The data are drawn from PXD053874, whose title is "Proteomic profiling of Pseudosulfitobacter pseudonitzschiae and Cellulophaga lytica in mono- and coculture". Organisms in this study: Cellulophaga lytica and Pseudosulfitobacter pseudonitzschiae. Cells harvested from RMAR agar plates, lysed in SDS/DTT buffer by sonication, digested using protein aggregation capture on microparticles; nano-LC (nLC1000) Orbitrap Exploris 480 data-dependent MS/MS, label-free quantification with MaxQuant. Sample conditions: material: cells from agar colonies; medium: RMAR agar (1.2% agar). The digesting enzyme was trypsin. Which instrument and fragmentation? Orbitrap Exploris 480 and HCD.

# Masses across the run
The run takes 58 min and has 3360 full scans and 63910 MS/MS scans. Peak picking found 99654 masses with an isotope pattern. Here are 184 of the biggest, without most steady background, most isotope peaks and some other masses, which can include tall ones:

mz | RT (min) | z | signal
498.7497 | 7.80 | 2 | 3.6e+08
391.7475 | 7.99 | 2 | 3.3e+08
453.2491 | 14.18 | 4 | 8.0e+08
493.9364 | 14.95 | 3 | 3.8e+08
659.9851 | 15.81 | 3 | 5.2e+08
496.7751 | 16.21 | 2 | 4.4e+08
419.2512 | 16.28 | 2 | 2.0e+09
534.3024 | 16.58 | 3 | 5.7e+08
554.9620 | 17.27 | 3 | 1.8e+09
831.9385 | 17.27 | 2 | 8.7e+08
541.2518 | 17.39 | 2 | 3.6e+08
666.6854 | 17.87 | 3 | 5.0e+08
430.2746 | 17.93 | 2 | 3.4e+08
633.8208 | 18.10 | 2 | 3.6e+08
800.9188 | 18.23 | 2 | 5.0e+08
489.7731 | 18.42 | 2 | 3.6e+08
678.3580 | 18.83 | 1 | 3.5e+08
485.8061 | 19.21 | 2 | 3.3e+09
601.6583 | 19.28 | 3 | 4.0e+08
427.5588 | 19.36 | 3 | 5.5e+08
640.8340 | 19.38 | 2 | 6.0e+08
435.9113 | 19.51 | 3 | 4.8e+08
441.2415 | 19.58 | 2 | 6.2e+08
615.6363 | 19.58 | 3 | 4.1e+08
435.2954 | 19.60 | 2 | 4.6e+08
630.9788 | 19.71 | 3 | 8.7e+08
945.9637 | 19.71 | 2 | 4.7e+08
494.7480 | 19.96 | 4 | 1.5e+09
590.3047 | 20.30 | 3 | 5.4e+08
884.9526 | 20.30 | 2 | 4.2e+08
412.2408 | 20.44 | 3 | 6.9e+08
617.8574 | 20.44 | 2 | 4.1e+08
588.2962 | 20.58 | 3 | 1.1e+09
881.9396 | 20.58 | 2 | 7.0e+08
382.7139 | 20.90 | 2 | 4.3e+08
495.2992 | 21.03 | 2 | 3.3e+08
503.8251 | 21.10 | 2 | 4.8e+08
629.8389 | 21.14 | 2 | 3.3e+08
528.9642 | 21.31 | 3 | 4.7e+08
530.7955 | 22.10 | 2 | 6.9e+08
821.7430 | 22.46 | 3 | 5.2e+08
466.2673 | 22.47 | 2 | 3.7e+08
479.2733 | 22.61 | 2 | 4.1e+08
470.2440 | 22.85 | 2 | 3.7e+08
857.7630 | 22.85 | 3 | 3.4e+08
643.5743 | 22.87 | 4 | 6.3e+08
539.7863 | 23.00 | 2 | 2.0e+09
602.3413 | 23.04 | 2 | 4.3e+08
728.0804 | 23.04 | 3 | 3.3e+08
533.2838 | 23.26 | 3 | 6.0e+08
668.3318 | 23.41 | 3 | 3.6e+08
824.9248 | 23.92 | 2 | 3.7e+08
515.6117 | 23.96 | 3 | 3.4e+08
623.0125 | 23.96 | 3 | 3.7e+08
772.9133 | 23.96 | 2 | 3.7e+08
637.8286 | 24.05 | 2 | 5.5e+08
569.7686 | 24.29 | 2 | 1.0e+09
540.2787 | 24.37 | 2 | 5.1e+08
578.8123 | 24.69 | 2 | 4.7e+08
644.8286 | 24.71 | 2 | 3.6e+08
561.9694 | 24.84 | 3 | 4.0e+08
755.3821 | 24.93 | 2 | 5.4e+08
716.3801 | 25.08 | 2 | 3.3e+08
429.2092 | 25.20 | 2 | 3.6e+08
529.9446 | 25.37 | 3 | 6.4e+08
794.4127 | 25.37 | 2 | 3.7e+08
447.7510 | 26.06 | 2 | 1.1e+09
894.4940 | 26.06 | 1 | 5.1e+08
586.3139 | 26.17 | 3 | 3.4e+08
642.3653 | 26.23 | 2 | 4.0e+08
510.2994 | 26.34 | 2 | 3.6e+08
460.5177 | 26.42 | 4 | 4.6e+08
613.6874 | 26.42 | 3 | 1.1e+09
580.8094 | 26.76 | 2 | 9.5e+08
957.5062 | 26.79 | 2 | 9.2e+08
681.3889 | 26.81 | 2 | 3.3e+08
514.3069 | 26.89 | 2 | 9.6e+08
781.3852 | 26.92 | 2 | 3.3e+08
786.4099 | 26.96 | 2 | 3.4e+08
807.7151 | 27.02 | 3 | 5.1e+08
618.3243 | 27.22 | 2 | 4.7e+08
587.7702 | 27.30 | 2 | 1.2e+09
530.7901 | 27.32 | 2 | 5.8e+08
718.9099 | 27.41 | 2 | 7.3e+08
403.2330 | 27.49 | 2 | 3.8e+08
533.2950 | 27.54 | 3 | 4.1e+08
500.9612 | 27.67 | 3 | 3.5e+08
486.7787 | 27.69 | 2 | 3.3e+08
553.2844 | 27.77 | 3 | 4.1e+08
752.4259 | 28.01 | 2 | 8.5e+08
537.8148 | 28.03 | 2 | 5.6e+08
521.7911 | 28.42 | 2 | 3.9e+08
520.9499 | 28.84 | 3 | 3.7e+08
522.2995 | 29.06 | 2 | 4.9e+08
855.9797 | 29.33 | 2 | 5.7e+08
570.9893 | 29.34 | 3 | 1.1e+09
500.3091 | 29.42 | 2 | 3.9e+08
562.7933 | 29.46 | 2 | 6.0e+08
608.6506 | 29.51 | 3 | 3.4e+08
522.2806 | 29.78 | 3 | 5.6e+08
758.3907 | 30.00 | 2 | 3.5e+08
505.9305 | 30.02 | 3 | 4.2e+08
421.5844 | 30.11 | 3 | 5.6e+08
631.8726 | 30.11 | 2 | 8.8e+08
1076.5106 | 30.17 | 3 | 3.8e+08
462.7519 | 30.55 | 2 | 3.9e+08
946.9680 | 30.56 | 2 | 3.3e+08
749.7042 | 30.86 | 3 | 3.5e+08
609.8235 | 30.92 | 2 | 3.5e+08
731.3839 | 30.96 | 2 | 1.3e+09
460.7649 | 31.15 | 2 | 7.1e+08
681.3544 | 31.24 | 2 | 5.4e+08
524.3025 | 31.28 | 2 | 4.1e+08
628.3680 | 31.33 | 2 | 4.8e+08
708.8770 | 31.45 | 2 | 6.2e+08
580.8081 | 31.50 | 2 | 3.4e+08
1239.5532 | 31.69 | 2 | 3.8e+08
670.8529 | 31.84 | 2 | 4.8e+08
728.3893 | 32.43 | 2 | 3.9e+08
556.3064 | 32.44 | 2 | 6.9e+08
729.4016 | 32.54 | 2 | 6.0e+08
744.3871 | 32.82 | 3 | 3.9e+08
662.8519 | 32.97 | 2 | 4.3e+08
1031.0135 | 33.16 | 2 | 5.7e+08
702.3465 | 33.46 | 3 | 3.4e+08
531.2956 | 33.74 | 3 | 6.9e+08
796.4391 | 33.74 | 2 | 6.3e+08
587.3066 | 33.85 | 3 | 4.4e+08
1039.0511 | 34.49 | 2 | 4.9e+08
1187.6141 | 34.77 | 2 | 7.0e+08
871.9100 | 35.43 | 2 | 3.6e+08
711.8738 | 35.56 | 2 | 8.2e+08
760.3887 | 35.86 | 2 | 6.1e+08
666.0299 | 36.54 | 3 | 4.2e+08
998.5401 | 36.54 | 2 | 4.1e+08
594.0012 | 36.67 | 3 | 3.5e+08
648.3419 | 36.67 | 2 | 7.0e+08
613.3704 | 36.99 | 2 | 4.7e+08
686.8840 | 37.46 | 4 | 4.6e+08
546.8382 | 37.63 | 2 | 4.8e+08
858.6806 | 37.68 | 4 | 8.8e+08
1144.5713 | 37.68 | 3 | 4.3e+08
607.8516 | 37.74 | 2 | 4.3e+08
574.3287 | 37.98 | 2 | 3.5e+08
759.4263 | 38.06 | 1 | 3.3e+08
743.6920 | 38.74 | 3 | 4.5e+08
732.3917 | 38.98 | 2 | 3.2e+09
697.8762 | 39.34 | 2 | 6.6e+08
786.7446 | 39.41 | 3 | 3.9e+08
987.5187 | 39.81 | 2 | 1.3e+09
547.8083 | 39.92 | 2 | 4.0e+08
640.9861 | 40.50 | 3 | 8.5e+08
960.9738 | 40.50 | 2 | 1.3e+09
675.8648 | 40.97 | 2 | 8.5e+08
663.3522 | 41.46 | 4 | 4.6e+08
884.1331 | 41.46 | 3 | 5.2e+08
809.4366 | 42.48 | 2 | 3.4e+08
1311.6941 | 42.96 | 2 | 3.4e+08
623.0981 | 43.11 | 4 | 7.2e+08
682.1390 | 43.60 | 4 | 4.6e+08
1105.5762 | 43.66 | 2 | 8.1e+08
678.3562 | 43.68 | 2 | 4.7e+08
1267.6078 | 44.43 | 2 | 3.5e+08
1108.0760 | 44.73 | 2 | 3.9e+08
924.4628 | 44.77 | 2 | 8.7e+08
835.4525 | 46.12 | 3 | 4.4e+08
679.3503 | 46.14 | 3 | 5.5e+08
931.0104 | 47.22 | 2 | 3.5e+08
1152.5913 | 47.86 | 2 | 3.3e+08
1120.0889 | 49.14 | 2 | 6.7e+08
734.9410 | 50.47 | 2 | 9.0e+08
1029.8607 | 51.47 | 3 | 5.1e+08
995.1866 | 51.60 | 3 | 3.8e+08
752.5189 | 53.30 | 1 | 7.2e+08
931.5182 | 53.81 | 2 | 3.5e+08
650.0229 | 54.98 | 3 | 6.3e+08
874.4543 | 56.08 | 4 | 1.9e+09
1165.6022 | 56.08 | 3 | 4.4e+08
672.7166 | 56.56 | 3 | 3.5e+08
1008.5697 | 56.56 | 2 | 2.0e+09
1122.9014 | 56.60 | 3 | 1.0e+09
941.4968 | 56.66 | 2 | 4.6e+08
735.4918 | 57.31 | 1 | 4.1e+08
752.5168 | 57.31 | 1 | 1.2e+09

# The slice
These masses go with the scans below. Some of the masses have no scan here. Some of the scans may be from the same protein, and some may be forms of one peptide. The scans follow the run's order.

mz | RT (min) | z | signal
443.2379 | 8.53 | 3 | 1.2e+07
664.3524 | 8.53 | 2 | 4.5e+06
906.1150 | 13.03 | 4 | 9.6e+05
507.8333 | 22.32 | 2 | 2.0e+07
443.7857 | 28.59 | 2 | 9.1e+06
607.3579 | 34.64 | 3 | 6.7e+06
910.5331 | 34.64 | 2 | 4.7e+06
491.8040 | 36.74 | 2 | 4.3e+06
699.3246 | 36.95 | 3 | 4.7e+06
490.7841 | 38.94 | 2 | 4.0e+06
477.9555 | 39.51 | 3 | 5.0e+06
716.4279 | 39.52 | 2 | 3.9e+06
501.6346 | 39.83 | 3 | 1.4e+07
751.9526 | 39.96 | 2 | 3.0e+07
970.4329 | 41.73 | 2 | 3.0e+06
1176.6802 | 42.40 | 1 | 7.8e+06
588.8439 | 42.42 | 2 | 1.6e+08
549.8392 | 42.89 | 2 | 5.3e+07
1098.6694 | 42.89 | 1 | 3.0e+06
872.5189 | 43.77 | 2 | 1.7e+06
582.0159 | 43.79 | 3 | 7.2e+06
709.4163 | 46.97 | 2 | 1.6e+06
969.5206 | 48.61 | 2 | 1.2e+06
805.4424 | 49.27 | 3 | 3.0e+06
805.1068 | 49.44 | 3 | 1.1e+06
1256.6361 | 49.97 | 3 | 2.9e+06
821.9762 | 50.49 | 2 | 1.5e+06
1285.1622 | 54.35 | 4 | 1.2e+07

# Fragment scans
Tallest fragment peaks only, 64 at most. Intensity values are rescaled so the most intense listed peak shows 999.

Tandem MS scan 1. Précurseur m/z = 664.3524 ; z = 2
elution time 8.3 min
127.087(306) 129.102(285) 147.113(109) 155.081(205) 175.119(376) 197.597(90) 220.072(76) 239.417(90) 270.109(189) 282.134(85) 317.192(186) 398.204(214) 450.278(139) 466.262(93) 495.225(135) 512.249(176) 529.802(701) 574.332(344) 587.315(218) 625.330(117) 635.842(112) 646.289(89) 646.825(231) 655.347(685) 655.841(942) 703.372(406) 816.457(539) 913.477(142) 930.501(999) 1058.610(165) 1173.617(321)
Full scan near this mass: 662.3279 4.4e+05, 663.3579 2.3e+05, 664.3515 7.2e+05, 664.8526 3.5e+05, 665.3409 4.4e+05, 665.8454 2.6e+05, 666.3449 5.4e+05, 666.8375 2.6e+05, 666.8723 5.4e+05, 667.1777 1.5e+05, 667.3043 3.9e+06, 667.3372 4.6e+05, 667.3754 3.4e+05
Ion assignments:
y1 175.119
y3 317.192
y5 574.332
y6 703.372
y7 816.457
y8 930.501
y9++ 529.802
y10 1173.617
y10++ 587.315
y11++ 635.842
b2 155.081
b3 270.109
b4 398.204
b5 512.249
b6 625.330
y8-NH3 913.477
b5-NH3 495.225
a2 127.087
precursor-H2O++ 655.347
precursor-NH3++ 655.841
Assignment: GPDKNLEKEAAR
Probability: 99%
Other possibilities: -

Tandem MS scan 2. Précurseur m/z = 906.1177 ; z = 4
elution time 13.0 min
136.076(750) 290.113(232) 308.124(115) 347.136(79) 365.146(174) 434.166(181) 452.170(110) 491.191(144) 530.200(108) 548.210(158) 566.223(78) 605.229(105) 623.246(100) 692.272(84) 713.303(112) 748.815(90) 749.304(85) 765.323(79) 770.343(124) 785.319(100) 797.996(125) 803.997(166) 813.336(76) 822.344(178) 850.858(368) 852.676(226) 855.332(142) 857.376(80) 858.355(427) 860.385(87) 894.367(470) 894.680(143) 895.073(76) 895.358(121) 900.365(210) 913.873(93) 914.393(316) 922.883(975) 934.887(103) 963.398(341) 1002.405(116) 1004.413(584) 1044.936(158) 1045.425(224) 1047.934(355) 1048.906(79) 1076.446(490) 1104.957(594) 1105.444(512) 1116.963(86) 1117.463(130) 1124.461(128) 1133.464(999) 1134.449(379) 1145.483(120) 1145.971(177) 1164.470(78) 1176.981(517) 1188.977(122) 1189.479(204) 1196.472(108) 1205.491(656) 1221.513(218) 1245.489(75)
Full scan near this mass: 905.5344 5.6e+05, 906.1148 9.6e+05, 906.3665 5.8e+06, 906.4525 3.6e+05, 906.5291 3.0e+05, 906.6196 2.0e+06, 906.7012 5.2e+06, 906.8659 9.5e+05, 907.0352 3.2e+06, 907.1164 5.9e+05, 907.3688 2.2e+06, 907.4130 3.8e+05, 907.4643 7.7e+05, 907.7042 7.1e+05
Ion assignments: none made
Assignment: unknown

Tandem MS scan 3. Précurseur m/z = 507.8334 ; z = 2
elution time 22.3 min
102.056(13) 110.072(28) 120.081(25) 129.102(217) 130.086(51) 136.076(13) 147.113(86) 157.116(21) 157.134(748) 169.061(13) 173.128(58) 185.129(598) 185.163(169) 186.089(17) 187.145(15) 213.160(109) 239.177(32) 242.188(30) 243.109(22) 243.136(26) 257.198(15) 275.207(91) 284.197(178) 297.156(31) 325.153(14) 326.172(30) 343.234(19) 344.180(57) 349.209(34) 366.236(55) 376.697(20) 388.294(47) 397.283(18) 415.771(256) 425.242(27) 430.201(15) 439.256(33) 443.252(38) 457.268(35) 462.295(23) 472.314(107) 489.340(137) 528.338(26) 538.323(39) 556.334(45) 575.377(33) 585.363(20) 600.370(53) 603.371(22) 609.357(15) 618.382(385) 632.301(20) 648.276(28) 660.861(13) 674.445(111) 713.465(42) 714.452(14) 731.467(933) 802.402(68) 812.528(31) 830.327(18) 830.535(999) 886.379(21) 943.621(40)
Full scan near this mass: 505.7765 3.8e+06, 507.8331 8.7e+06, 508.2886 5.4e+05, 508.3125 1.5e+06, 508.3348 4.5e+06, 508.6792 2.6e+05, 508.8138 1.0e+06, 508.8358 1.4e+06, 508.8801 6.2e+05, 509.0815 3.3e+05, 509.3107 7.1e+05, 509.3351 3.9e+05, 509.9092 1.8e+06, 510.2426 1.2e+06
Ion assignments:
y1 147.113
y2 275.207
y3 388.294
y4 489.340
y5 618.382
y6 731.467
y6++ 366.236
y7 830.535
y7++ 415.771
y8 943.621
y8++ 472.314
b2 185.129
b3 284.197
b4 397.283
y1-H2O 129.102
y1-NH3 130.086
y2-H2O 257.198
y5-H2O 600.370
y7-H2O 812.528
b6-H2O 609.357
a2 157.134
int(LV-CO) 185.163
int(LV) 213.160
int(LK) 242.188
int(LE) 243.136
int(LET-H2O) 326.172
int(TLK) 343.234
int(LET) 344.180
int(VLET) 443.252
int(LETL) 457.268
Imm-E 102.056
Assignment: ALVLETLKK
Probability: 99%
Other possibilities: -

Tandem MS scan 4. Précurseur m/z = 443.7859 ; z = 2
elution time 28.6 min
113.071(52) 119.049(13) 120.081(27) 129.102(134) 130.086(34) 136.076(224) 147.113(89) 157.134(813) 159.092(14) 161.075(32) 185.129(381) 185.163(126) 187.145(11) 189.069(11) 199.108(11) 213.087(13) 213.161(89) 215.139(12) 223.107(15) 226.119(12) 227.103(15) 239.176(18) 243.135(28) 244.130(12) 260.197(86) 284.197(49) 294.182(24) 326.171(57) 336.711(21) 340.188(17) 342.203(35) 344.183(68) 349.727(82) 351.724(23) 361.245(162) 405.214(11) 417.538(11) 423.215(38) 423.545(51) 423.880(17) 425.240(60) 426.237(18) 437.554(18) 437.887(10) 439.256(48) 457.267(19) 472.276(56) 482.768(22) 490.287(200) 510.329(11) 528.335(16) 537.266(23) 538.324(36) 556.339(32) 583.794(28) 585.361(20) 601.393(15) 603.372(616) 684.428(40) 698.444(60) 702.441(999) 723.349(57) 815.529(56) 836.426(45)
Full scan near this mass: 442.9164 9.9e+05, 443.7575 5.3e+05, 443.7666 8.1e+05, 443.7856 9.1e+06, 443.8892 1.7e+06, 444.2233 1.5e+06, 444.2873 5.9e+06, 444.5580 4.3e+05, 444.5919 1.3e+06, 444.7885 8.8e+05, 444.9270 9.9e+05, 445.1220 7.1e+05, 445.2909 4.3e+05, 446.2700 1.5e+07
Relative to scan 3, the neutral mass is about 128.09 Da lighter. Recurring here: scan 3's b2, b3 and y1. Moved by the same mass: scan 3's y3 to 260.197 (y2 here), y4 to 361.245 (y3 here), y5 to 490.287 (y4 here), y6 to 603.372 (y5 here), y7 to 702.441 (y6 here).
Ion assignments:
y1 147.113
y2 260.197
y3 361.245
y4 490.287
y5 603.372
y6 702.441
y6++ 351.724
y7 815.529
b2 185.129
b3 284.197
y1-H2O 129.102
y1-NH3 130.086
y4-H2O 472.276
y5-H2O 585.361
y6-H2O 684.428
a2 157.134
int(LV-CO) 185.163
int(TL-CO) 187.145
int(LV) 213.161
int(TL) 215.139
int(LE) 243.135
int(LET-H2O) 326.171
int(VLE) 342.203
int(LET) 344.183
int(LETL) 457.267
Assignment: ALVLETLK
Probability: 99%
Other possibilities: -

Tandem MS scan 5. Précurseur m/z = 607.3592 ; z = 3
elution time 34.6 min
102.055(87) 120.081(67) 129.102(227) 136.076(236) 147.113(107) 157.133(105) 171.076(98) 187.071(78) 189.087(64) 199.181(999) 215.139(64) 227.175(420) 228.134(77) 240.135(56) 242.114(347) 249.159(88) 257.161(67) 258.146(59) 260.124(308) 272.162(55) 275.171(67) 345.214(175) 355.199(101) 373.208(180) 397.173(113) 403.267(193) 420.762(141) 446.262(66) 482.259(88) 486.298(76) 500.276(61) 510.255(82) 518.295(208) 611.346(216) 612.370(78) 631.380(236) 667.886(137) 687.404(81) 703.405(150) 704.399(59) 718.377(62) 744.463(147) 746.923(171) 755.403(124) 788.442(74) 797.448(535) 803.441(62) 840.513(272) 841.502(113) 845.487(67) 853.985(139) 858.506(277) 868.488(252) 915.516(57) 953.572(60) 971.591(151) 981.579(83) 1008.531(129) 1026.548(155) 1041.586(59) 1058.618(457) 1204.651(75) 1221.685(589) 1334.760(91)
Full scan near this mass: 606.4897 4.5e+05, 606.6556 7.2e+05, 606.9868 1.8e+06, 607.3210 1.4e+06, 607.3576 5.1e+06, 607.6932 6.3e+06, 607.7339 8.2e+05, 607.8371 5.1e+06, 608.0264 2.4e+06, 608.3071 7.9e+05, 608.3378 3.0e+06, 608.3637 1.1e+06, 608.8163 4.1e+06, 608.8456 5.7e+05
Ion assignments:
y1 147.113
y2 275.171
y3 403.267
y4 518.295
y5 631.380
y6 744.463
y7 858.506
y8 971.591
y9 1058.618
y10 1221.685
y10++ 611.346
y11 1334.760
y11++ 667.886
y12++ 703.405
y13++ 746.923
y14++ 797.448
y15++ 853.985
b2 227.175
b5 486.298
y1-H2O 129.102
y2-H2O 257.161
y2-NH3 258.146
y8-H2O 953.572
y9-NH3 1041.586
y10-NH3 1204.651
y14-H2O++ 788.442
a2 199.181
int(TS-H2O) 171.076
int(TS) 189.087
int(LT) 215.139
int(LN) 228.134
int(TSA-H2O) 242.114
int(TSA) 260.124
int(SAI) 272.162
int(LTSA) 373.208
Imm-Y 136.076
Assignment: ILTSAIYSLNIIDKQK
Probability: 99%
Other possibilities: -
Probably co-isolated: EGLDLLQKEIG (2+), giving b2 187.071, y4 446.262, y6 687.404, y8 915.516, b9 1026.548

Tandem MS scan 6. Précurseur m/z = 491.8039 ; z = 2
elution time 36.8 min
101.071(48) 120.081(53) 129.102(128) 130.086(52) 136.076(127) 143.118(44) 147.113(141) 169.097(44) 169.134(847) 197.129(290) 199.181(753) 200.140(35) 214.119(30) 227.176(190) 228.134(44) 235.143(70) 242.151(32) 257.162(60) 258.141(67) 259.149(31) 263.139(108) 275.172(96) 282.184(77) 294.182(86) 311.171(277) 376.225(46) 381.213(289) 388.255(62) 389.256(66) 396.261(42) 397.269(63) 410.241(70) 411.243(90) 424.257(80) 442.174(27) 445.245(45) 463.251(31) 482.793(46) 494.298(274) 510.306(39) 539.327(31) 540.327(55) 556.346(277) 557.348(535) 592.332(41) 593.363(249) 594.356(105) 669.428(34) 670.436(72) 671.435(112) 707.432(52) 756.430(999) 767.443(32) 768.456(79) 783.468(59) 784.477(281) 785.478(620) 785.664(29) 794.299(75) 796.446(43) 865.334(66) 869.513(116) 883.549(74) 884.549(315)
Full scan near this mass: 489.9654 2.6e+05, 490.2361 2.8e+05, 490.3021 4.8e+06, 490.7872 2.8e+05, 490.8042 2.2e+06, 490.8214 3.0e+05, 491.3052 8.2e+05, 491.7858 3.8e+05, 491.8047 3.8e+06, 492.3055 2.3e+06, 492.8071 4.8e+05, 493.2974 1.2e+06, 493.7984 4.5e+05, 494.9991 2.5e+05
Ion assignments:
y1 147.113
y2 294.182
y3 381.213
y4 494.298
y5 593.363
y6 756.430
y7 869.513
b2 227.176
y1-H2O 129.102
y1-NH3 130.086
a2 199.181
precursor-H2O++ 482.793
int(IYV) 376.225
Imm-F 120.081
Imm-Y 136.076
Assignment: LIYVISFK
Probability: 99%
Other possibilities: -

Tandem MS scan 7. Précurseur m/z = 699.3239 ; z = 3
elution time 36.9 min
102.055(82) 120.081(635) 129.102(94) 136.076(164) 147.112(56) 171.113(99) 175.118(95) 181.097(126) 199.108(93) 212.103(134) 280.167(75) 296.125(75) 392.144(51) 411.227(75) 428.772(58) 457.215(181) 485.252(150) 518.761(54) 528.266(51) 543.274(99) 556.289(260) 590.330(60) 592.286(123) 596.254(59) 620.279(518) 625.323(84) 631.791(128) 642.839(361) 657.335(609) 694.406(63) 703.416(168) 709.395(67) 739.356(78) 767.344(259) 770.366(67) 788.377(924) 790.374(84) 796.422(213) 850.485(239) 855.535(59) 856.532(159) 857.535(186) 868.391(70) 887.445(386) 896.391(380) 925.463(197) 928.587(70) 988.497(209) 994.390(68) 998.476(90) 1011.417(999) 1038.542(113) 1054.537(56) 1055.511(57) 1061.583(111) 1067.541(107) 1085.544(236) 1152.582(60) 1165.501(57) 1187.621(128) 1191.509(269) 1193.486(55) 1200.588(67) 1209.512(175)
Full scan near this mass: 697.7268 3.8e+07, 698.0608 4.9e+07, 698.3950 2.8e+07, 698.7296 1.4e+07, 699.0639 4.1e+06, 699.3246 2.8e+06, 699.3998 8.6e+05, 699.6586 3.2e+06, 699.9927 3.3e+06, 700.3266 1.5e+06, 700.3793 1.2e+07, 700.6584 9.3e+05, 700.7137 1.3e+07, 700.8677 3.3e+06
Ion assignments:
y1 175.118
y3 485.252
y4 556.289
y5 657.335
y6 788.377
y7 887.445
y8 988.497
y9 1085.544
y9++ 543.274
b4 457.215
b5 620.279
b6 767.344
b7 896.391
b8 1011.417
b10 1209.512
y6-H2O 770.366
y9-H2O 1067.541
y14-H2O++ 868.391
b8-NH3 994.390
b10-H2O 1191.509
b10-H2O++ 596.254
a5 592.286
a6 739.356
int(PT-CO) 171.113
int(PT-H2O) 181.097
int(PT) 199.108
int(FED) 392.144
Imm-E 102.055
Imm-F 120.081
Imm-Y 136.076
Assignment: RGENYFEDPTVMTAFYR
Probability: 99%
Other possibilities: -

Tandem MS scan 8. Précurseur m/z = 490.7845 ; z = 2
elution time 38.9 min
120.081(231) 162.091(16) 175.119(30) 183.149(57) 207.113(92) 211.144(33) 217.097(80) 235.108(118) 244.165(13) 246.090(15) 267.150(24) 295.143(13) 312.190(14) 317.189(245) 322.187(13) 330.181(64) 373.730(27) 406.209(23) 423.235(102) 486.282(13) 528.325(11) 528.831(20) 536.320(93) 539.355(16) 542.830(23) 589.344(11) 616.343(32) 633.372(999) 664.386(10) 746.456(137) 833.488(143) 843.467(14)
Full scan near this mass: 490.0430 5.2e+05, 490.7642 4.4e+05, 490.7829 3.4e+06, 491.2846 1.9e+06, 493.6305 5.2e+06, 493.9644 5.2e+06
Ion assignments:
y1 175.119
y2 322.187
y3 423.235
y4 536.320
y5 633.372
y5++ 317.189
y6 746.456
y6++ 373.730
y7 833.488
b2 235.108
y3-NH3 406.209
y5-NH3 616.343
b2-H2O 217.097
b3-H2O 330.181
a2 207.113
int(LP-CO) 183.149
int(LP) 211.144
int(PIT) 312.190
Imm-F 120.081
Assignment: FSLPITFR
Probability: 70%
Other possibilities: FSIPLTFR (prob. 30%)
I/L variants: identical fragment masses.

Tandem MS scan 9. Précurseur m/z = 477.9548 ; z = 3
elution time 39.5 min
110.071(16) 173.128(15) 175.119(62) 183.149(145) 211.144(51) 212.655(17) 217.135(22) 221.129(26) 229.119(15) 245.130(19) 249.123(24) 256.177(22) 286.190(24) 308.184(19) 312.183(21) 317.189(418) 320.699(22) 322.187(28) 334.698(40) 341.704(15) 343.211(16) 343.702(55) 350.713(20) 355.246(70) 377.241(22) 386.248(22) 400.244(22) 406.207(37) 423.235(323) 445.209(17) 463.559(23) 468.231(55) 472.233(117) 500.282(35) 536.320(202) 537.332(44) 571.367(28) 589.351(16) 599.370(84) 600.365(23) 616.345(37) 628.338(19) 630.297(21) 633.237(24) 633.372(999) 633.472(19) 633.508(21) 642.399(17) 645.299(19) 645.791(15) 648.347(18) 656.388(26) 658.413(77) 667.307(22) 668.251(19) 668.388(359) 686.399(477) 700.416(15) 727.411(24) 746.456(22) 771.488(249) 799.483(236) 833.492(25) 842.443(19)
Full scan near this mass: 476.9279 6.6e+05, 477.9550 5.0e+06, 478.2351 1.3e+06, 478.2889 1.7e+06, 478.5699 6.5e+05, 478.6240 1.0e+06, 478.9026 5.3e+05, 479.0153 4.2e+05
Ion assignments:
y1 175.119
y2 322.187
y3 423.235
y4 536.320
y5 633.372
y5++ 317.189
y6 746.456
y7 833.492
b2 256.177
b3 355.246
b5 599.370
b6 686.399
b6++ 343.702
b7 799.483
b7++ 400.244
y3-NH3 406.207
y5-NH3 616.345
y5-H2O++ 308.184
b6-H2O 668.388
b6-H2O++ 334.698
a7 771.488
int(LP-CO) 183.149
int(LP) 211.144
int(PF-CO) 217.135
int(TF-CO) 221.129
int(PF) 245.130
int(TF) 249.123
Assignment: VRVPFSLPITFR
Probability: 70%
Other possibilities: VRVPFSIPLTFR (prob. 30%)
I/L variants: identical fragment masses.

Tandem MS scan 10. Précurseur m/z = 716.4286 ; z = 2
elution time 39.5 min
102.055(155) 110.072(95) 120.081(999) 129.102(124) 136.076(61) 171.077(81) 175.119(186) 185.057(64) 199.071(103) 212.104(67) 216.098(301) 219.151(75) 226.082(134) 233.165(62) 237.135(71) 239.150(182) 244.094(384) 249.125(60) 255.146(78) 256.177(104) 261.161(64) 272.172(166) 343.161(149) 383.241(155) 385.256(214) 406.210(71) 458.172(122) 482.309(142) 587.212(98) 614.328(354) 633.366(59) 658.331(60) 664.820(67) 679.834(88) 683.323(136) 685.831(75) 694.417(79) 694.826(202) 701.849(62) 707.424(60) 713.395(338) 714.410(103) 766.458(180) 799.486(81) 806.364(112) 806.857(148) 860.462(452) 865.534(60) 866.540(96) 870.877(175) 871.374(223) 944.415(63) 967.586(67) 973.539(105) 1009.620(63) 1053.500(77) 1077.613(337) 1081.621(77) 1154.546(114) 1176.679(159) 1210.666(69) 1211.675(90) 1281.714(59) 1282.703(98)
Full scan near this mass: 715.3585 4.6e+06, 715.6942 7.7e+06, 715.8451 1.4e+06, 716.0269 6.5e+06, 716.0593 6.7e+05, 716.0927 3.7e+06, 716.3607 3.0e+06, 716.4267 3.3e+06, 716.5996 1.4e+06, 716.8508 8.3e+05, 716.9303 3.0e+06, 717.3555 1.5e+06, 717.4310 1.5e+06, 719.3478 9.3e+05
Ion assignments:
y1 175.119
y5 633.366
y9 1077.613
y10 1176.679
b2 256.177
b7 799.486
b9 1009.620
y3-NH3 406.210
b2-NH3 239.150
precursor-H2O++ 707.424
Imm-F 120.081
Assignment: VRVPFSLPITFR
Probability: 60%
Other possibilities: VRVPFSIPLTFR (prob. 25%)
I/L variants: identical fragment masses.

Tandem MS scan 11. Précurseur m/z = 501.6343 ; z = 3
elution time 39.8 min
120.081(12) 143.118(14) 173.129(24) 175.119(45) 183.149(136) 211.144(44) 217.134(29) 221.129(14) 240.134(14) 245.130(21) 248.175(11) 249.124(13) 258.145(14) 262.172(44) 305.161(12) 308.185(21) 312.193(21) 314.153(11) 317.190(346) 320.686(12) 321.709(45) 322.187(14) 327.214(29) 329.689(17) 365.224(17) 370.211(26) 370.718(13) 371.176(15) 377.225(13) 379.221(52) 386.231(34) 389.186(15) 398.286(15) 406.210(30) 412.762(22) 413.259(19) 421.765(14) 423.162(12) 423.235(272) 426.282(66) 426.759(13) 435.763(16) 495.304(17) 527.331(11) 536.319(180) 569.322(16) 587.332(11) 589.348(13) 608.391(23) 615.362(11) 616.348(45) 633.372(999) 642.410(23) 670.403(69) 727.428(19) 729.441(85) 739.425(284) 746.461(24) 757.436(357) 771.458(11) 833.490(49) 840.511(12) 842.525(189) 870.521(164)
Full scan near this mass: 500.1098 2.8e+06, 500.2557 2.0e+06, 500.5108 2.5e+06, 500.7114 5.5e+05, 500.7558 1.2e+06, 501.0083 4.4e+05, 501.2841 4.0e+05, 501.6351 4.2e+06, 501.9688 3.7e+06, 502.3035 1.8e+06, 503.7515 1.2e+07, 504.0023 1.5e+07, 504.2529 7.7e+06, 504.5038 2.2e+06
Ion assignments:
y1 175.119
y2 322.187
y3 423.235
y4 536.319
y5 633.372
y5++ 317.190
y6 746.461
y7 833.490
b3 327.214
b4 426.282
b5++ 262.172
b6 670.403
b7 757.436
b7++ 379.221
b8 870.521
b8++ 435.763
y2-NH3 305.161
y3-NH3 406.210
y5-H2O 615.362
y5-NH3 616.348
y5-H2O++ 308.185
b7-H2O 739.425
b8-H2O++ 426.759
a2 143.118
a4 398.286
a6 642.410
a7 729.441
a8 842.525
int(LP-CO) 183.149
int(LP) 211.144
int(PF-CO) 217.134
int(TF-CO) 221.129
int(PF) 245.130
int(TF) 249.124
int(PIT) 312.193
Imm-F 120.081
Assignment: AVRVPFSLPITFR
Probability: 99%
Other possibilities: -

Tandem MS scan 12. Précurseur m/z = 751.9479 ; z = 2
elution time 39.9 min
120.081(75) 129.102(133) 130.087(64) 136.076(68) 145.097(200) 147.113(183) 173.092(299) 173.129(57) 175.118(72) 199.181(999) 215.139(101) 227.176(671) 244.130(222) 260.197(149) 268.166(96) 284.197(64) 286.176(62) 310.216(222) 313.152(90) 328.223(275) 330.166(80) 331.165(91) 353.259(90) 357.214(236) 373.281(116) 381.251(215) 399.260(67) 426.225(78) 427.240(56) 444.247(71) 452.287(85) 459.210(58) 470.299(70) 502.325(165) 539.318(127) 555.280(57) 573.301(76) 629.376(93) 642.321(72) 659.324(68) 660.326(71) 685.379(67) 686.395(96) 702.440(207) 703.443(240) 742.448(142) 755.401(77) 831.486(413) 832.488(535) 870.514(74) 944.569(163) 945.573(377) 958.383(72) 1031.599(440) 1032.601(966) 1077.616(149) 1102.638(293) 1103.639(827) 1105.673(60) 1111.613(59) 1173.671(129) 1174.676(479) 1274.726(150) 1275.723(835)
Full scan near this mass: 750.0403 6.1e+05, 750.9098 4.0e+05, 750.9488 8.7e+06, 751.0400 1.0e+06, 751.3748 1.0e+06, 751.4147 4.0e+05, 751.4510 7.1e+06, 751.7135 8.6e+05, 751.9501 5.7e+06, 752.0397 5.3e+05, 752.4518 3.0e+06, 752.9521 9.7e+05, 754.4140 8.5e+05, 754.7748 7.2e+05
Ion assignments:
y1 175.118
y9 1077.616
y9++ 539.318
b8 870.514
Imm-F 120.081
Assignment: AVRVPFSLPITFR
Probability: 90%
Other possibilities: -
Probably co-isolated: LLTAASIESIEIIK (2+), giving y1 147.113, b2 227.176, y2 260.197, b3 328.223, y3 373.281, b4 399.260, b5 470.299, y4 502.325, y6 702.440, y7 831.486, y8 944.569, y9 1031.599, y10 1102.638, y11 1173.671, y12 1274.726

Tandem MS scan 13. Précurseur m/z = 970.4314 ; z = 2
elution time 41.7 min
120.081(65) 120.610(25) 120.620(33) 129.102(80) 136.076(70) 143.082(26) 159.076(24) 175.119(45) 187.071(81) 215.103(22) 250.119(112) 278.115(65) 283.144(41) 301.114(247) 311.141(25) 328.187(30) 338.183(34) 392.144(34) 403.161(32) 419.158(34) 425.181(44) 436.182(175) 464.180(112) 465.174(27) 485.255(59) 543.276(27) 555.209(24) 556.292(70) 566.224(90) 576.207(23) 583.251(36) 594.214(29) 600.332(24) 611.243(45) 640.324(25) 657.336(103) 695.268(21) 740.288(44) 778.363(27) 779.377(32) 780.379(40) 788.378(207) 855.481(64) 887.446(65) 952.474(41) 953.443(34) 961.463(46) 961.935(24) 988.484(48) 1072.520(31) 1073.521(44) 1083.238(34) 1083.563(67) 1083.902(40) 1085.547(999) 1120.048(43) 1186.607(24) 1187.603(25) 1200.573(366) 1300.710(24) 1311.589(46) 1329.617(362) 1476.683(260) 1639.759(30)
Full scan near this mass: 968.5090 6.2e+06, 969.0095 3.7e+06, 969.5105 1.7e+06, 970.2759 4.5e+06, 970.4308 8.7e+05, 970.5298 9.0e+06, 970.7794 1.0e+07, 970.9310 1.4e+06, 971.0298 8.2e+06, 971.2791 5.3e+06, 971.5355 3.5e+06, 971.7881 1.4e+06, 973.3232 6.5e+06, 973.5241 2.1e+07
Compared with scan 7, this peptide measures about 156.10 Da lighter. Shared peaks include scan 7's y3, y4, y5, y6, y7, y8, y9 and y9++. Shifted by that mass: that scan's b4 to 301.114 (b3 here), b5 to 464.180 (b4 here), b6 to 611.243 (b5 here), b7 to 740.288 (b6 here).
Ion assignments:
y1 175.119
y2 338.183
y3 485.255
y4 556.292
y5 657.336
y6 788.378
y7 887.446
y8 988.484
y9 1085.547
y9++ 543.276
y10 1200.573
y11 1329.617
y12 1476.683
y13 1639.759
b2 187.071
b3 301.114
b4 464.180
b5 611.243
b6 740.288
y11-H2O 1311.589
b5-NH3 594.214
a2 159.076
a4 436.182
a5 583.251
int(NY-CO) 250.119
int(NY) 278.115
int(YF-CO) 283.144
int(YF) 311.141
int(FED) 392.144
int(NYF) 425.181
int(YFED) 555.209
Imm-F 120.081
Imm-Y 136.076
Assignment: GENYFEDPTVMTAFYR
Probability: 99%
Other possibilities: -

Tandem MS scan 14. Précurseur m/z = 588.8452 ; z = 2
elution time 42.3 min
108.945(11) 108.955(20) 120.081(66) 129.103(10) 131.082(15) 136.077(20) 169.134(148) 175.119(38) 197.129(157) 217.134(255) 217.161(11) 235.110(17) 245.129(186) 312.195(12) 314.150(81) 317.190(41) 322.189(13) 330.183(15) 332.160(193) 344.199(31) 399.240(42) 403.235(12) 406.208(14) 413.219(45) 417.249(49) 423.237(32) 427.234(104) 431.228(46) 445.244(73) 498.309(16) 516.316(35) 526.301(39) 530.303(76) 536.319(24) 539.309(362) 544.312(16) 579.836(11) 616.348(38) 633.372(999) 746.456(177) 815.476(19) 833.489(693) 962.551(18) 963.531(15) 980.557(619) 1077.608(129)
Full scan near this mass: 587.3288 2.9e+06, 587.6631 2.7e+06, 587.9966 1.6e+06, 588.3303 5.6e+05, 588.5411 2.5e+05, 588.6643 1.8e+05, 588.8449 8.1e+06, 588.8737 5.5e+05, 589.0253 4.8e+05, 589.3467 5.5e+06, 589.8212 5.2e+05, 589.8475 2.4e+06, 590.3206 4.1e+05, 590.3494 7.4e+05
Compared with scan 11, the neutral mass is about 326.21 Da lighter. The peaks in common include scan 11's y1, y2, y3, y4, y5, y5++, y6 and y7. Moved by the same mass: that scan's b6 to 344.199 (b3 here), b7 to 431.228 (b4 here), b8 to 544.312 (b5 here).
Ion assignments:
y1 175.119
y2 322.189
y3 423.237
y4 536.319
y5 633.372
y5++ 317.190
y6 746.456
y7 833.489
y7++ 417.249
y8 980.557
y9 1077.608
y9++ 539.309
b2 197.129
b3 344.199
b4 431.228
b5 544.312
y3-NH3 406.208
y5-NH3 616.348
y7-H2O 815.476
y8-H2O 962.551
y8-NH3 963.531
y9-H2O++ 530.303
b4-H2O 413.219
b5-H2O 526.301
a2 169.134
a4 403.235
a5 516.316
precursor-H2O++ 579.836
int(PF-CO) 217.134
int(FS) 235.110
int(PF) 245.129
int(PIT) 312.195
int(PFS-H2O) 314.150
int(PFS) 332.160
int(PFSL) 445.244
Imm-F 120.081
Assignment: VPFSLPITFR
Probability: 99%
Other possibilities: -

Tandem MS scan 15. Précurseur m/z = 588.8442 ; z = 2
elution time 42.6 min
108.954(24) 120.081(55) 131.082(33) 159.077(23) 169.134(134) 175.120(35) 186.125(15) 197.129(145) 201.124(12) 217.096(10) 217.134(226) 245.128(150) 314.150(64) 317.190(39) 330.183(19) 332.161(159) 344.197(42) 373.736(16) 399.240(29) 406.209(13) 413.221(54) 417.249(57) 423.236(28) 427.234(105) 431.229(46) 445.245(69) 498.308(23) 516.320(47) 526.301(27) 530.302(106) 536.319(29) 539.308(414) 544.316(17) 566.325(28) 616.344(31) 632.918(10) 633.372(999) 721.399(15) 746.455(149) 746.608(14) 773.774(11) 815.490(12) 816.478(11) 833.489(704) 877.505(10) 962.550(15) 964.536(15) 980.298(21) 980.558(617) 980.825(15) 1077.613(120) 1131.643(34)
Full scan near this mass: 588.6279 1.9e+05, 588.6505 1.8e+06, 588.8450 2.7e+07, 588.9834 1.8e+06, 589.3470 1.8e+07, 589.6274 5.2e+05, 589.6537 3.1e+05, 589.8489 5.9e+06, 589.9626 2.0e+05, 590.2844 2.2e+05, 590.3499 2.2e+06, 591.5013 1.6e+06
Same precursor as scan 14 and at about the same time. Recurring here: that scan's y5, y5++, y6, y7, y7++, y8, y9 and y9++.
Ion assignments:
y1 175.120
y3 423.236
y4 536.319
y5 633.372
y5++ 317.190
y6 746.455
y6++ 373.736
y7 833.489
y7++ 417.249
y8 980.558
y9 1077.613
y9++ 539.308
b2 197.129
b3 344.197
b4 431.229
b5 544.316
y3-NH3 406.209
y5-NH3 616.344
y8-H2O 962.550
y9-H2O++ 530.302
b4-H2O 413.221
b5-H2O 526.301
a2 169.134
a5 516.320
int(SL) 201.124
int(PF-CO) 217.134
int(PF) 245.128
int(PFS-H2O) 314.150
int(PFS) 332.161
int(PFSL) 445.245
Imm-F 120.081
Assignment: VPFSLPITFR
Probability: 99%
Other possibilities: -

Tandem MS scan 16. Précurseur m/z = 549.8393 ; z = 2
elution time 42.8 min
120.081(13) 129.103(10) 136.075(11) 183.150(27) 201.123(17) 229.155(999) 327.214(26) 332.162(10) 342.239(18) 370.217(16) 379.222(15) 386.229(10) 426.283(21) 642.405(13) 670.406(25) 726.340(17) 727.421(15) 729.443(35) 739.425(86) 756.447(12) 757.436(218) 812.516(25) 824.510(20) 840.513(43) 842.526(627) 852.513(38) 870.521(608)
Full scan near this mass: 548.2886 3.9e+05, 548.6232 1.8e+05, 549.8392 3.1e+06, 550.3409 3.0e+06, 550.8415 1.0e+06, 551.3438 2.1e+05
Against scan 11, the neutral mass is about 404.22 Da lighter. Recurring here: that scan's b3, b4, b6, b7, b7++ and b8. Shifted by that mass: that scan's y5 to 229.155 (y2 here), y6 to 342.239 (y3 here).
Ion assignments:
y2 229.155
y3 342.239
b3 327.214
b4 426.283
b6 670.406
b7 757.436
b7++ 379.222
b8 870.521
b7-H2O 739.425
b7-H2O++ 370.217
b8-H2O 852.513
a6 642.405
a7 729.443
a8 842.526
int(SL) 201.123
int(PFS) 332.162
Imm-F 120.081
Assignment: AVRVPFSLPI
Probability: 99%
Other possibilities: -

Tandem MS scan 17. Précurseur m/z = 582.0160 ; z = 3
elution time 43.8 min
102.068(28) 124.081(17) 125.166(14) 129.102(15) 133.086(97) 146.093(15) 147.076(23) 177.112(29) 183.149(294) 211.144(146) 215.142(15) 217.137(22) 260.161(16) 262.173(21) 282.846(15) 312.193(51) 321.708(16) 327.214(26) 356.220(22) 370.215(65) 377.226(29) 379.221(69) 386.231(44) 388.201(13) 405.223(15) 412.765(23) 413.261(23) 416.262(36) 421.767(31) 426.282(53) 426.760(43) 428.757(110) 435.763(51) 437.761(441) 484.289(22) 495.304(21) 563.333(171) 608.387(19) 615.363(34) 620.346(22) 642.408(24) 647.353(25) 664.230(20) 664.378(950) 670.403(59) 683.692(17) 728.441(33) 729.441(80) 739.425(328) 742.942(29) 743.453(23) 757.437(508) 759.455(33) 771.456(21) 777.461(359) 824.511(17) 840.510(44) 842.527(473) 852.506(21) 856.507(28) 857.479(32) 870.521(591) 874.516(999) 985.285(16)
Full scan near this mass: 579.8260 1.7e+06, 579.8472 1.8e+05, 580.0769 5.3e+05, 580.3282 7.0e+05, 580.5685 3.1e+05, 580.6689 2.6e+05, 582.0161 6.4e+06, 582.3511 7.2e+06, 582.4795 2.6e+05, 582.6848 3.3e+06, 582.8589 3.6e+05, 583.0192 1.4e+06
Against scan 11, the neutral mass is about 241.15 Da heavier. The peaks in common include scan 11's b3, b4, b5++, b6, b7, b7++, b8 and b8++. Shifted by that mass: scan 11's y1 to 416.262 (y3 here), y2 to 563.333 (y4 here), y3 to 664.378 (y5 here), y4 to 777.461 (y6 here), y5 to 874.516 (y7 here).
Ion assignments:
y1 147.076
y2 260.161
y3 416.262
y4 563.333
y5 664.378
y6 777.461
y7 874.516
y7++ 437.761
b3 327.214
b4 426.282
b5++ 262.173
b6 670.403
b7 757.437
b7++ 379.221
b8 870.521
b8++ 435.763
b9++ 484.289
b13++ 742.942
y5-NH3 647.353
y6-H2O 759.455
y7-H2O 856.507
y7-H2O++ 428.757
b7-H2O 739.425
b7-H2O++ 370.215
b8-H2O 852.506
b8-H2O++ 426.760
a6 642.408
a7 729.441
a8 842.527
int(LP-CO) 183.149
int(LP) 211.144
int(PIT) 312.193
int(TFR) 405.223
int(PITFR) 615.363
int(PITFRL) 728.441
Assignment: AVRVPFSLPITFRLQ
Probability: 99%
Other possibilities: -

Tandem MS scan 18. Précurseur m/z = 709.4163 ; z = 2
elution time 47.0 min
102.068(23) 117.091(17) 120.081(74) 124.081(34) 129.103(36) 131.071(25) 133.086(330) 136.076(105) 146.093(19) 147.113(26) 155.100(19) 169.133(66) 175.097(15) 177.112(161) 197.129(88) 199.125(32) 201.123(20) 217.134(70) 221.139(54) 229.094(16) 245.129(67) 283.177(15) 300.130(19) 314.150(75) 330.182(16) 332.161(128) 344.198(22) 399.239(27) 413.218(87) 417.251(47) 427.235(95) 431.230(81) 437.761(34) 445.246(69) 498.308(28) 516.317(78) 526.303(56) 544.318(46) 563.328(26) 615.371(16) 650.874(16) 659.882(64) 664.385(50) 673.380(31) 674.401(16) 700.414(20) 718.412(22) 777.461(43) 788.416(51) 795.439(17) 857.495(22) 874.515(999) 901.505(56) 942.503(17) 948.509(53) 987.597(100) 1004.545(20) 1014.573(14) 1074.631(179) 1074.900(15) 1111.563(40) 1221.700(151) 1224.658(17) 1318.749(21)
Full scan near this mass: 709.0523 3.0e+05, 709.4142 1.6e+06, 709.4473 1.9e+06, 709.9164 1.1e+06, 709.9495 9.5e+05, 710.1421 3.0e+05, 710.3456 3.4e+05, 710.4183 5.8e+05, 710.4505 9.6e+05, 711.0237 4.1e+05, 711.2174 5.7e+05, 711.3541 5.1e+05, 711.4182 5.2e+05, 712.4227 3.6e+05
Relative to scan 14, the neutral mass is about 241.14 Da heavier. Shared peaks include scan 14's b2, b3, b4 and b5. Shifted by that mass, divided by the ion's charge: scan 14's y2 to 563.328 (y4 here), y3 to 664.385 (y5 here), y4 to 777.461 (y6 here), y5 to 874.515 (y7 here), y5++ to 437.761 (y7++ here).
Ion assignments:
y4 563.328
y5 664.385
y6 777.461
y7 874.515
y7++ 437.761
y8 987.597
y9 1074.631
y10 1221.700
y11 1318.749
y11++ 659.882
b2 197.129
b3 344.198
b4 431.230
b5 544.318
y3-NH3 399.239
y7-NH3 857.495
y11-H2O++ 650.874
b4-H2O 413.218
b5-H2O 526.303
a2 169.133
a5 516.317
precursor-H2O++ 700.414
int(SL) 201.123
int(PF-CO) 217.134
int(PF) 245.129
int(PFS-H2O) 314.150
int(PFS) 332.161
int(PFSL) 445.246
Imm-F 120.081
Assignment: VPFSLPITFRLQ
Probability: 99%
Other possibilities: -

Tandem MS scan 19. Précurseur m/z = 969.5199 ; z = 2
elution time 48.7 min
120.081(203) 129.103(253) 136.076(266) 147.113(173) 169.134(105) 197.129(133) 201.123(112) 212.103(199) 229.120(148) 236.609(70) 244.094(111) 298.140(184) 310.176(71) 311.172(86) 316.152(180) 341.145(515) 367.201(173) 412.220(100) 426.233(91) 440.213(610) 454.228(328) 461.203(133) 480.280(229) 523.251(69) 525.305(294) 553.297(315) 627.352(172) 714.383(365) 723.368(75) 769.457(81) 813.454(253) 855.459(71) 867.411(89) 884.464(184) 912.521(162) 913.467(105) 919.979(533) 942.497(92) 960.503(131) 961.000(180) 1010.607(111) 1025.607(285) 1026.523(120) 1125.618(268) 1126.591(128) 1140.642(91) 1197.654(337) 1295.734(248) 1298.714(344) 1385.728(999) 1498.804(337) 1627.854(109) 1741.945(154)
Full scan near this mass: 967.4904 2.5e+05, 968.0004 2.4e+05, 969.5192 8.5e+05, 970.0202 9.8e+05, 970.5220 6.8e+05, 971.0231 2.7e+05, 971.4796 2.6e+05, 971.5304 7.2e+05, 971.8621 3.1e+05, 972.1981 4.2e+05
Ion assignments:
y1 147.113
y2 310.176
y3 367.201
y4 480.280
y5 627.352
y6 714.383
y7 813.454
y8 912.521
y9 1025.607
y10 1140.642
y11 1197.654
y12 1298.714
y13 1385.728
y14 1498.804
y15 1627.854
y17++ 919.979
b2 197.129
b3 311.172
b4 440.213
b5 553.297
b10 1026.523
y1-H2O 129.103
b7-H2O 723.368
a2 169.134
a4 412.220
a5 525.305
precursor-H2O++ 960.503
precursor-NH3++ 961.000
int(IS) 201.123
int(PN) 212.103
int(DL) 229.120
int(NE) 244.094
int(PNE) 341.145
int(PNEI) 454.228
Imm-F 120.081
Imm-Y 136.076
Assignment: VPNEISTGDLVVSFLGYK
Probability: 99%
Other possibilities: -

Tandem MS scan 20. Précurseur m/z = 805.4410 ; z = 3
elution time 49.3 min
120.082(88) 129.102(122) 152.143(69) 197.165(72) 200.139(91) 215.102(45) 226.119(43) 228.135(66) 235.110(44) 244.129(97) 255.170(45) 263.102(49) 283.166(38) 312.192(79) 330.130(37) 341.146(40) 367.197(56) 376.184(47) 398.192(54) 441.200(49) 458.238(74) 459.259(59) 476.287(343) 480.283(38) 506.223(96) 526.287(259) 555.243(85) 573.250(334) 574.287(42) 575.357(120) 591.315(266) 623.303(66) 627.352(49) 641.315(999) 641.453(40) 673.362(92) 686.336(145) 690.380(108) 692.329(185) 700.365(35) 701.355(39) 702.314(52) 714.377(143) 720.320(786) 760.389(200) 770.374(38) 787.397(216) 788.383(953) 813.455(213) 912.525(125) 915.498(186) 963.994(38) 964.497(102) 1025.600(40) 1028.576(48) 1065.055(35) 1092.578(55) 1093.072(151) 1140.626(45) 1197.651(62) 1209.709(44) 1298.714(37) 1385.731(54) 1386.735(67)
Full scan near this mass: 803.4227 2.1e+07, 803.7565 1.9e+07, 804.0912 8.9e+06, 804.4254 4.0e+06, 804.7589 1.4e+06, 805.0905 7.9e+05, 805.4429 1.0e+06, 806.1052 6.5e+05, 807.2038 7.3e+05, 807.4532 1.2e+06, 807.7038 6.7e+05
Ion assignments:
y3 367.197
y4 480.283
y5 627.352
y6 714.377
y7 813.455
y8 912.525
y9 1025.600
y10 1140.626
y11 1197.651
y12 1298.714
y13 1385.731
b2 235.110
b4 476.287
b5 575.357
b8 915.498
b9 1028.576
y1-H2O 129.102
b4-NH3 459.259
b13-NH3++ 686.336
int(PNE) 341.146
Imm-F 120.082
y13 iso1 1386.735
Assignment: FSLKVPNEISTGDLVVSFLGYK picked at isotope +1
Probability: 99%
Other possibilities: -

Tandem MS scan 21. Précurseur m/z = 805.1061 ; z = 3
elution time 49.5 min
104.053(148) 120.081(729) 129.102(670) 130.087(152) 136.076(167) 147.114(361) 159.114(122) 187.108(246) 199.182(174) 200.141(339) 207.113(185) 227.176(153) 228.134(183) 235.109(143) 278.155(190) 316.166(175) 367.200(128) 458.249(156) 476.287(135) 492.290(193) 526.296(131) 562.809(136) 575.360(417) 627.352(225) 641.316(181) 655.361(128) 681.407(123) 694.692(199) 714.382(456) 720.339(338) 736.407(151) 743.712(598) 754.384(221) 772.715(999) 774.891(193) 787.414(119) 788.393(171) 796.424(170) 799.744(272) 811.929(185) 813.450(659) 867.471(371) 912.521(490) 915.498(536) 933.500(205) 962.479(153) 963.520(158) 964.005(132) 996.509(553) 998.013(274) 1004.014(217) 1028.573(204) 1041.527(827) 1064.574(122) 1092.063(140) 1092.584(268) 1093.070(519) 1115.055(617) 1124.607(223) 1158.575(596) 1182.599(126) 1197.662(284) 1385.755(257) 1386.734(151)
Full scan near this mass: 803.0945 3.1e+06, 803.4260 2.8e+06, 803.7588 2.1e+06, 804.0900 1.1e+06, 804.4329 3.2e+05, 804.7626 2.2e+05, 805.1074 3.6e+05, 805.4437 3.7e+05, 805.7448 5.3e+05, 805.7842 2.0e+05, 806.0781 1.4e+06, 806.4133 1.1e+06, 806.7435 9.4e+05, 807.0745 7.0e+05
Compared with scan 19, this peptide measures about 475.27 Da heavier. Recurring here: scan 19's y1, y3, y5, y6, y7, y8, y11 and y13. Shifted by that mass: scan 19's b4 to 915.498 (b8 here), b5 to 1028.573 (b9 here).
Ion assignments:
y1 147.114
y3 367.200
y5 627.352
y6 714.382
y7 813.450
y8 912.521
y11 1197.662
y13 1385.755
b2 235.109
b4 476.287
b5 575.360
b8 915.498
b8++ 458.249
b9 1028.573
y1-H2O 129.102
y1-NH3 130.087
y7-NH3 796.424
y21-H2O++ 1124.607
a2 207.113
Imm-F 120.081
Imm-Y 136.076
Assignment: FSLKVPNEISTGDLVVSFLGYK
Probability: 99%
Other possibilities: -
Probably co-isolated: VSFSEDKIAENAKELFDTLMK (3+), giving b2 187.108, y2 278.155, y4 492.290, y6 754.384, y7 867.471, y8 996.509

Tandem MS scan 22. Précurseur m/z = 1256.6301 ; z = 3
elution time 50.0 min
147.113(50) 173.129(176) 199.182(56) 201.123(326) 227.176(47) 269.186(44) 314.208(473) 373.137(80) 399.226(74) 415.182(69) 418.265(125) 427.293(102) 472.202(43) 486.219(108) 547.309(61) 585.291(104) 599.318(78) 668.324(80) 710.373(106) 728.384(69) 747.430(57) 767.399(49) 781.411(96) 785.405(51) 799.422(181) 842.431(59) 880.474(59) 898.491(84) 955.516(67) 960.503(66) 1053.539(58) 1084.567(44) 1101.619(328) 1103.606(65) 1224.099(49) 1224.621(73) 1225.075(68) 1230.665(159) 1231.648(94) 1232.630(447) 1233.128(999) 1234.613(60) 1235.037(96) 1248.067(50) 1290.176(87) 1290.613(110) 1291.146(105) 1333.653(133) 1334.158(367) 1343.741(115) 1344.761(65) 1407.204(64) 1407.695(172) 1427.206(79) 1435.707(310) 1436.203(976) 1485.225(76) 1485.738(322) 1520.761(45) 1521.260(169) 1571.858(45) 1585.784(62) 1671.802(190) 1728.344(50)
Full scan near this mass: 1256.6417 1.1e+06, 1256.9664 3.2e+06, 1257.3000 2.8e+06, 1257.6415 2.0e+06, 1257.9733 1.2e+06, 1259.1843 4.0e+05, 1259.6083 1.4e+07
Ion assignments:
y1 147.113
y4 418.265
y5 547.309
y7 747.430
y10 1101.619
y11 1230.665
y12 1343.741
y17++ 960.503
y18++ 1053.539
y21++ 1232.630
y23++ 1333.653
y24++ 1407.204
y25++ 1435.707
y26++ 1485.225
y27++ 1520.761
b2 201.123
b3 314.208
b4 427.293
b7 728.384
b8 799.422
b9 898.491
b10 955.516
y21-NH3++ 1224.099
y25-NH3++ 1427.206
b7-H2O 710.373
b8-H2O 781.411
b9-H2O 880.474
b11-H2O 1084.567
a2 173.129
int(II-CO) 199.182
int(II) 227.176
int(GDEA) 373.137
int(ILGD) 399.226
int(LGDE) 415.182
y21++ iso1 1233.128
y23++ iso1 1334.158
y24++ iso1 1407.695
y25++ iso1 1436.203
Assignment: SIILGDEAVGFSDPNFWGEYNIIEPEKSIESAIK
Probability: 99%
Other possibilities: -

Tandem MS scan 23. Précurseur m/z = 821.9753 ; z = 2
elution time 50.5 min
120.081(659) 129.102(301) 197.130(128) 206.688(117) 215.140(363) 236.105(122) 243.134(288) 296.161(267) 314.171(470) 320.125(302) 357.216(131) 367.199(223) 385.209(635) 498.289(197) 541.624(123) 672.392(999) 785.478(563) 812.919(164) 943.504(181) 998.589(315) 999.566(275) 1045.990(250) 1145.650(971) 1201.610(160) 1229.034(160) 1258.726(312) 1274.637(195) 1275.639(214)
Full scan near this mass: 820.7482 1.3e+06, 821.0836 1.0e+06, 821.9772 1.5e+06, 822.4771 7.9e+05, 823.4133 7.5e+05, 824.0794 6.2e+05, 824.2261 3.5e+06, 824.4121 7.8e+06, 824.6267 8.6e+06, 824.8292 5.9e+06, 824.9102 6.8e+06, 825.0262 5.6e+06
Ion assignments:
y6 672.392
y7 785.478
y9 998.589
y10 1145.650
b2 243.134
b3 314.171
b4 385.209
b5 498.289
y1-H2O 129.102
b3-H2O 296.161
b4-H2O 367.199
a2 215.140
a4 357.216
Imm-F 120.081
Assignment: EIAAIFNVLPDSILK
Probability: 99%
Other possibilities: -

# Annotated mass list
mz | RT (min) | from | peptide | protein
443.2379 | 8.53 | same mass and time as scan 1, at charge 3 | GPDKNLEKEAAR | TonB family protein (F0RCK6)
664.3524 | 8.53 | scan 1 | GPDKNLEKEAAR | TonB family protein (F0RCK6)
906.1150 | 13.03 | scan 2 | no label | -
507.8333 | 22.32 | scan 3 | ALVLETLKK | Outer membrane protein (F0RH25)
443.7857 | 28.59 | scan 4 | ALVLETLK | Outer membrane protein (F0RH25)
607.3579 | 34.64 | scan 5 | ILTSAIYSLNIIDKQK | Outer membrane protein (F0RH25)
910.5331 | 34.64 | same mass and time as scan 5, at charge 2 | ILTSAIYSLNIIDKQK | Outer membrane protein (F0RH25)
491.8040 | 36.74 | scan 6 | LIYVISFK | Outer membrane protein (F0RH25)
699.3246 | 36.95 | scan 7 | RGENYFEDPTVMTAFYR | Outer membrane protein (F0RH25)
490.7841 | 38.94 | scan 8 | FSLPITFR (I or L uncertain) | TonB family protein (F0RCK6)
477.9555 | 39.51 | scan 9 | VRVPFSLPITFR (I or L uncertain) | TonB family protein (F0RCK6)
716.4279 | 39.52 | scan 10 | VRVPFSLPITFR (uncertain) | TonB family protein (F0RCK6), if the peptide is right
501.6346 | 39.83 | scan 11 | AVRVPFSLPITFR | TonB family protein (F0RCK6)
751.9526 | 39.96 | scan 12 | AVRVPFSLPITFR | TonB family protein (F0RCK6)
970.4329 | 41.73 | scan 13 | GENYFEDPTVMTAFYR | Outer membrane protein (F0RH25)
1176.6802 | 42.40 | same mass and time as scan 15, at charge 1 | VPFSLPITFR | TonB family protein (F0RCK6)
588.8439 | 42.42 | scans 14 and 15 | VPFSLPITFR | TonB family protein (F0RCK6)
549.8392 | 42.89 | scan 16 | AVRVPFSLPI | TonB family protein (F0RCK6)
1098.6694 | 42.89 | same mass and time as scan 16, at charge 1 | AVRVPFSLPI | TonB family protein (F0RCK6)
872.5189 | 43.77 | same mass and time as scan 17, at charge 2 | AVRVPFSLPITFRLQ | TonB family protein (F0RCK6)
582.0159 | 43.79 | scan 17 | AVRVPFSLPITFRLQ | TonB family protein (F0RCK6)
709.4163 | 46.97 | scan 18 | VPFSLPITFRLQ | TonB family protein (F0RCK6)
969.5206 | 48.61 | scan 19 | VPNEISTGDLVVSFLGYK | Outer membrane protein (F0RH25)
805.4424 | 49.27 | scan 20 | FSLKVPNEISTGDLVVSFLGYK picked at isotope +1 | Outer membrane protein (F0RH25)
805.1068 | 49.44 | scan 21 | FSLKVPNEISTGDLVVSFLGYK | Outer membrane protein (F0RH25)
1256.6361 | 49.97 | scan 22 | SIILGDEAVGFSDPNFWGEYNIIEPEKSIESAIK | Outer membrane protein (F0RH25)
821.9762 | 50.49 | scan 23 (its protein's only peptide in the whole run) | EIAAIFNVLPDSILK | Tetratricopeptide TPR_1 repeat-containing protein (F0RBJ6) (rests on one peptide)
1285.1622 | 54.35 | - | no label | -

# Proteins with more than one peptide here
- Scans 1, 8, 9, 11, 12, 14, 15, 16, 17 and 18: 8 peptides of TonB family protein (Celly_1880, F0RCK6). These scans cover residues 198-209 and 226-240 of its 240 residues. Scan 10 may belong here too.
- Scans 3, 4, 5, 6, 7, 13, 19, 20, 21 and 22: 9 peptides of Outer membrane protein (Celly_0228, F0RH25). These scans cover residues 74-95, 134-159, 254-261, 283-298 and 384-417 of its 435 residues.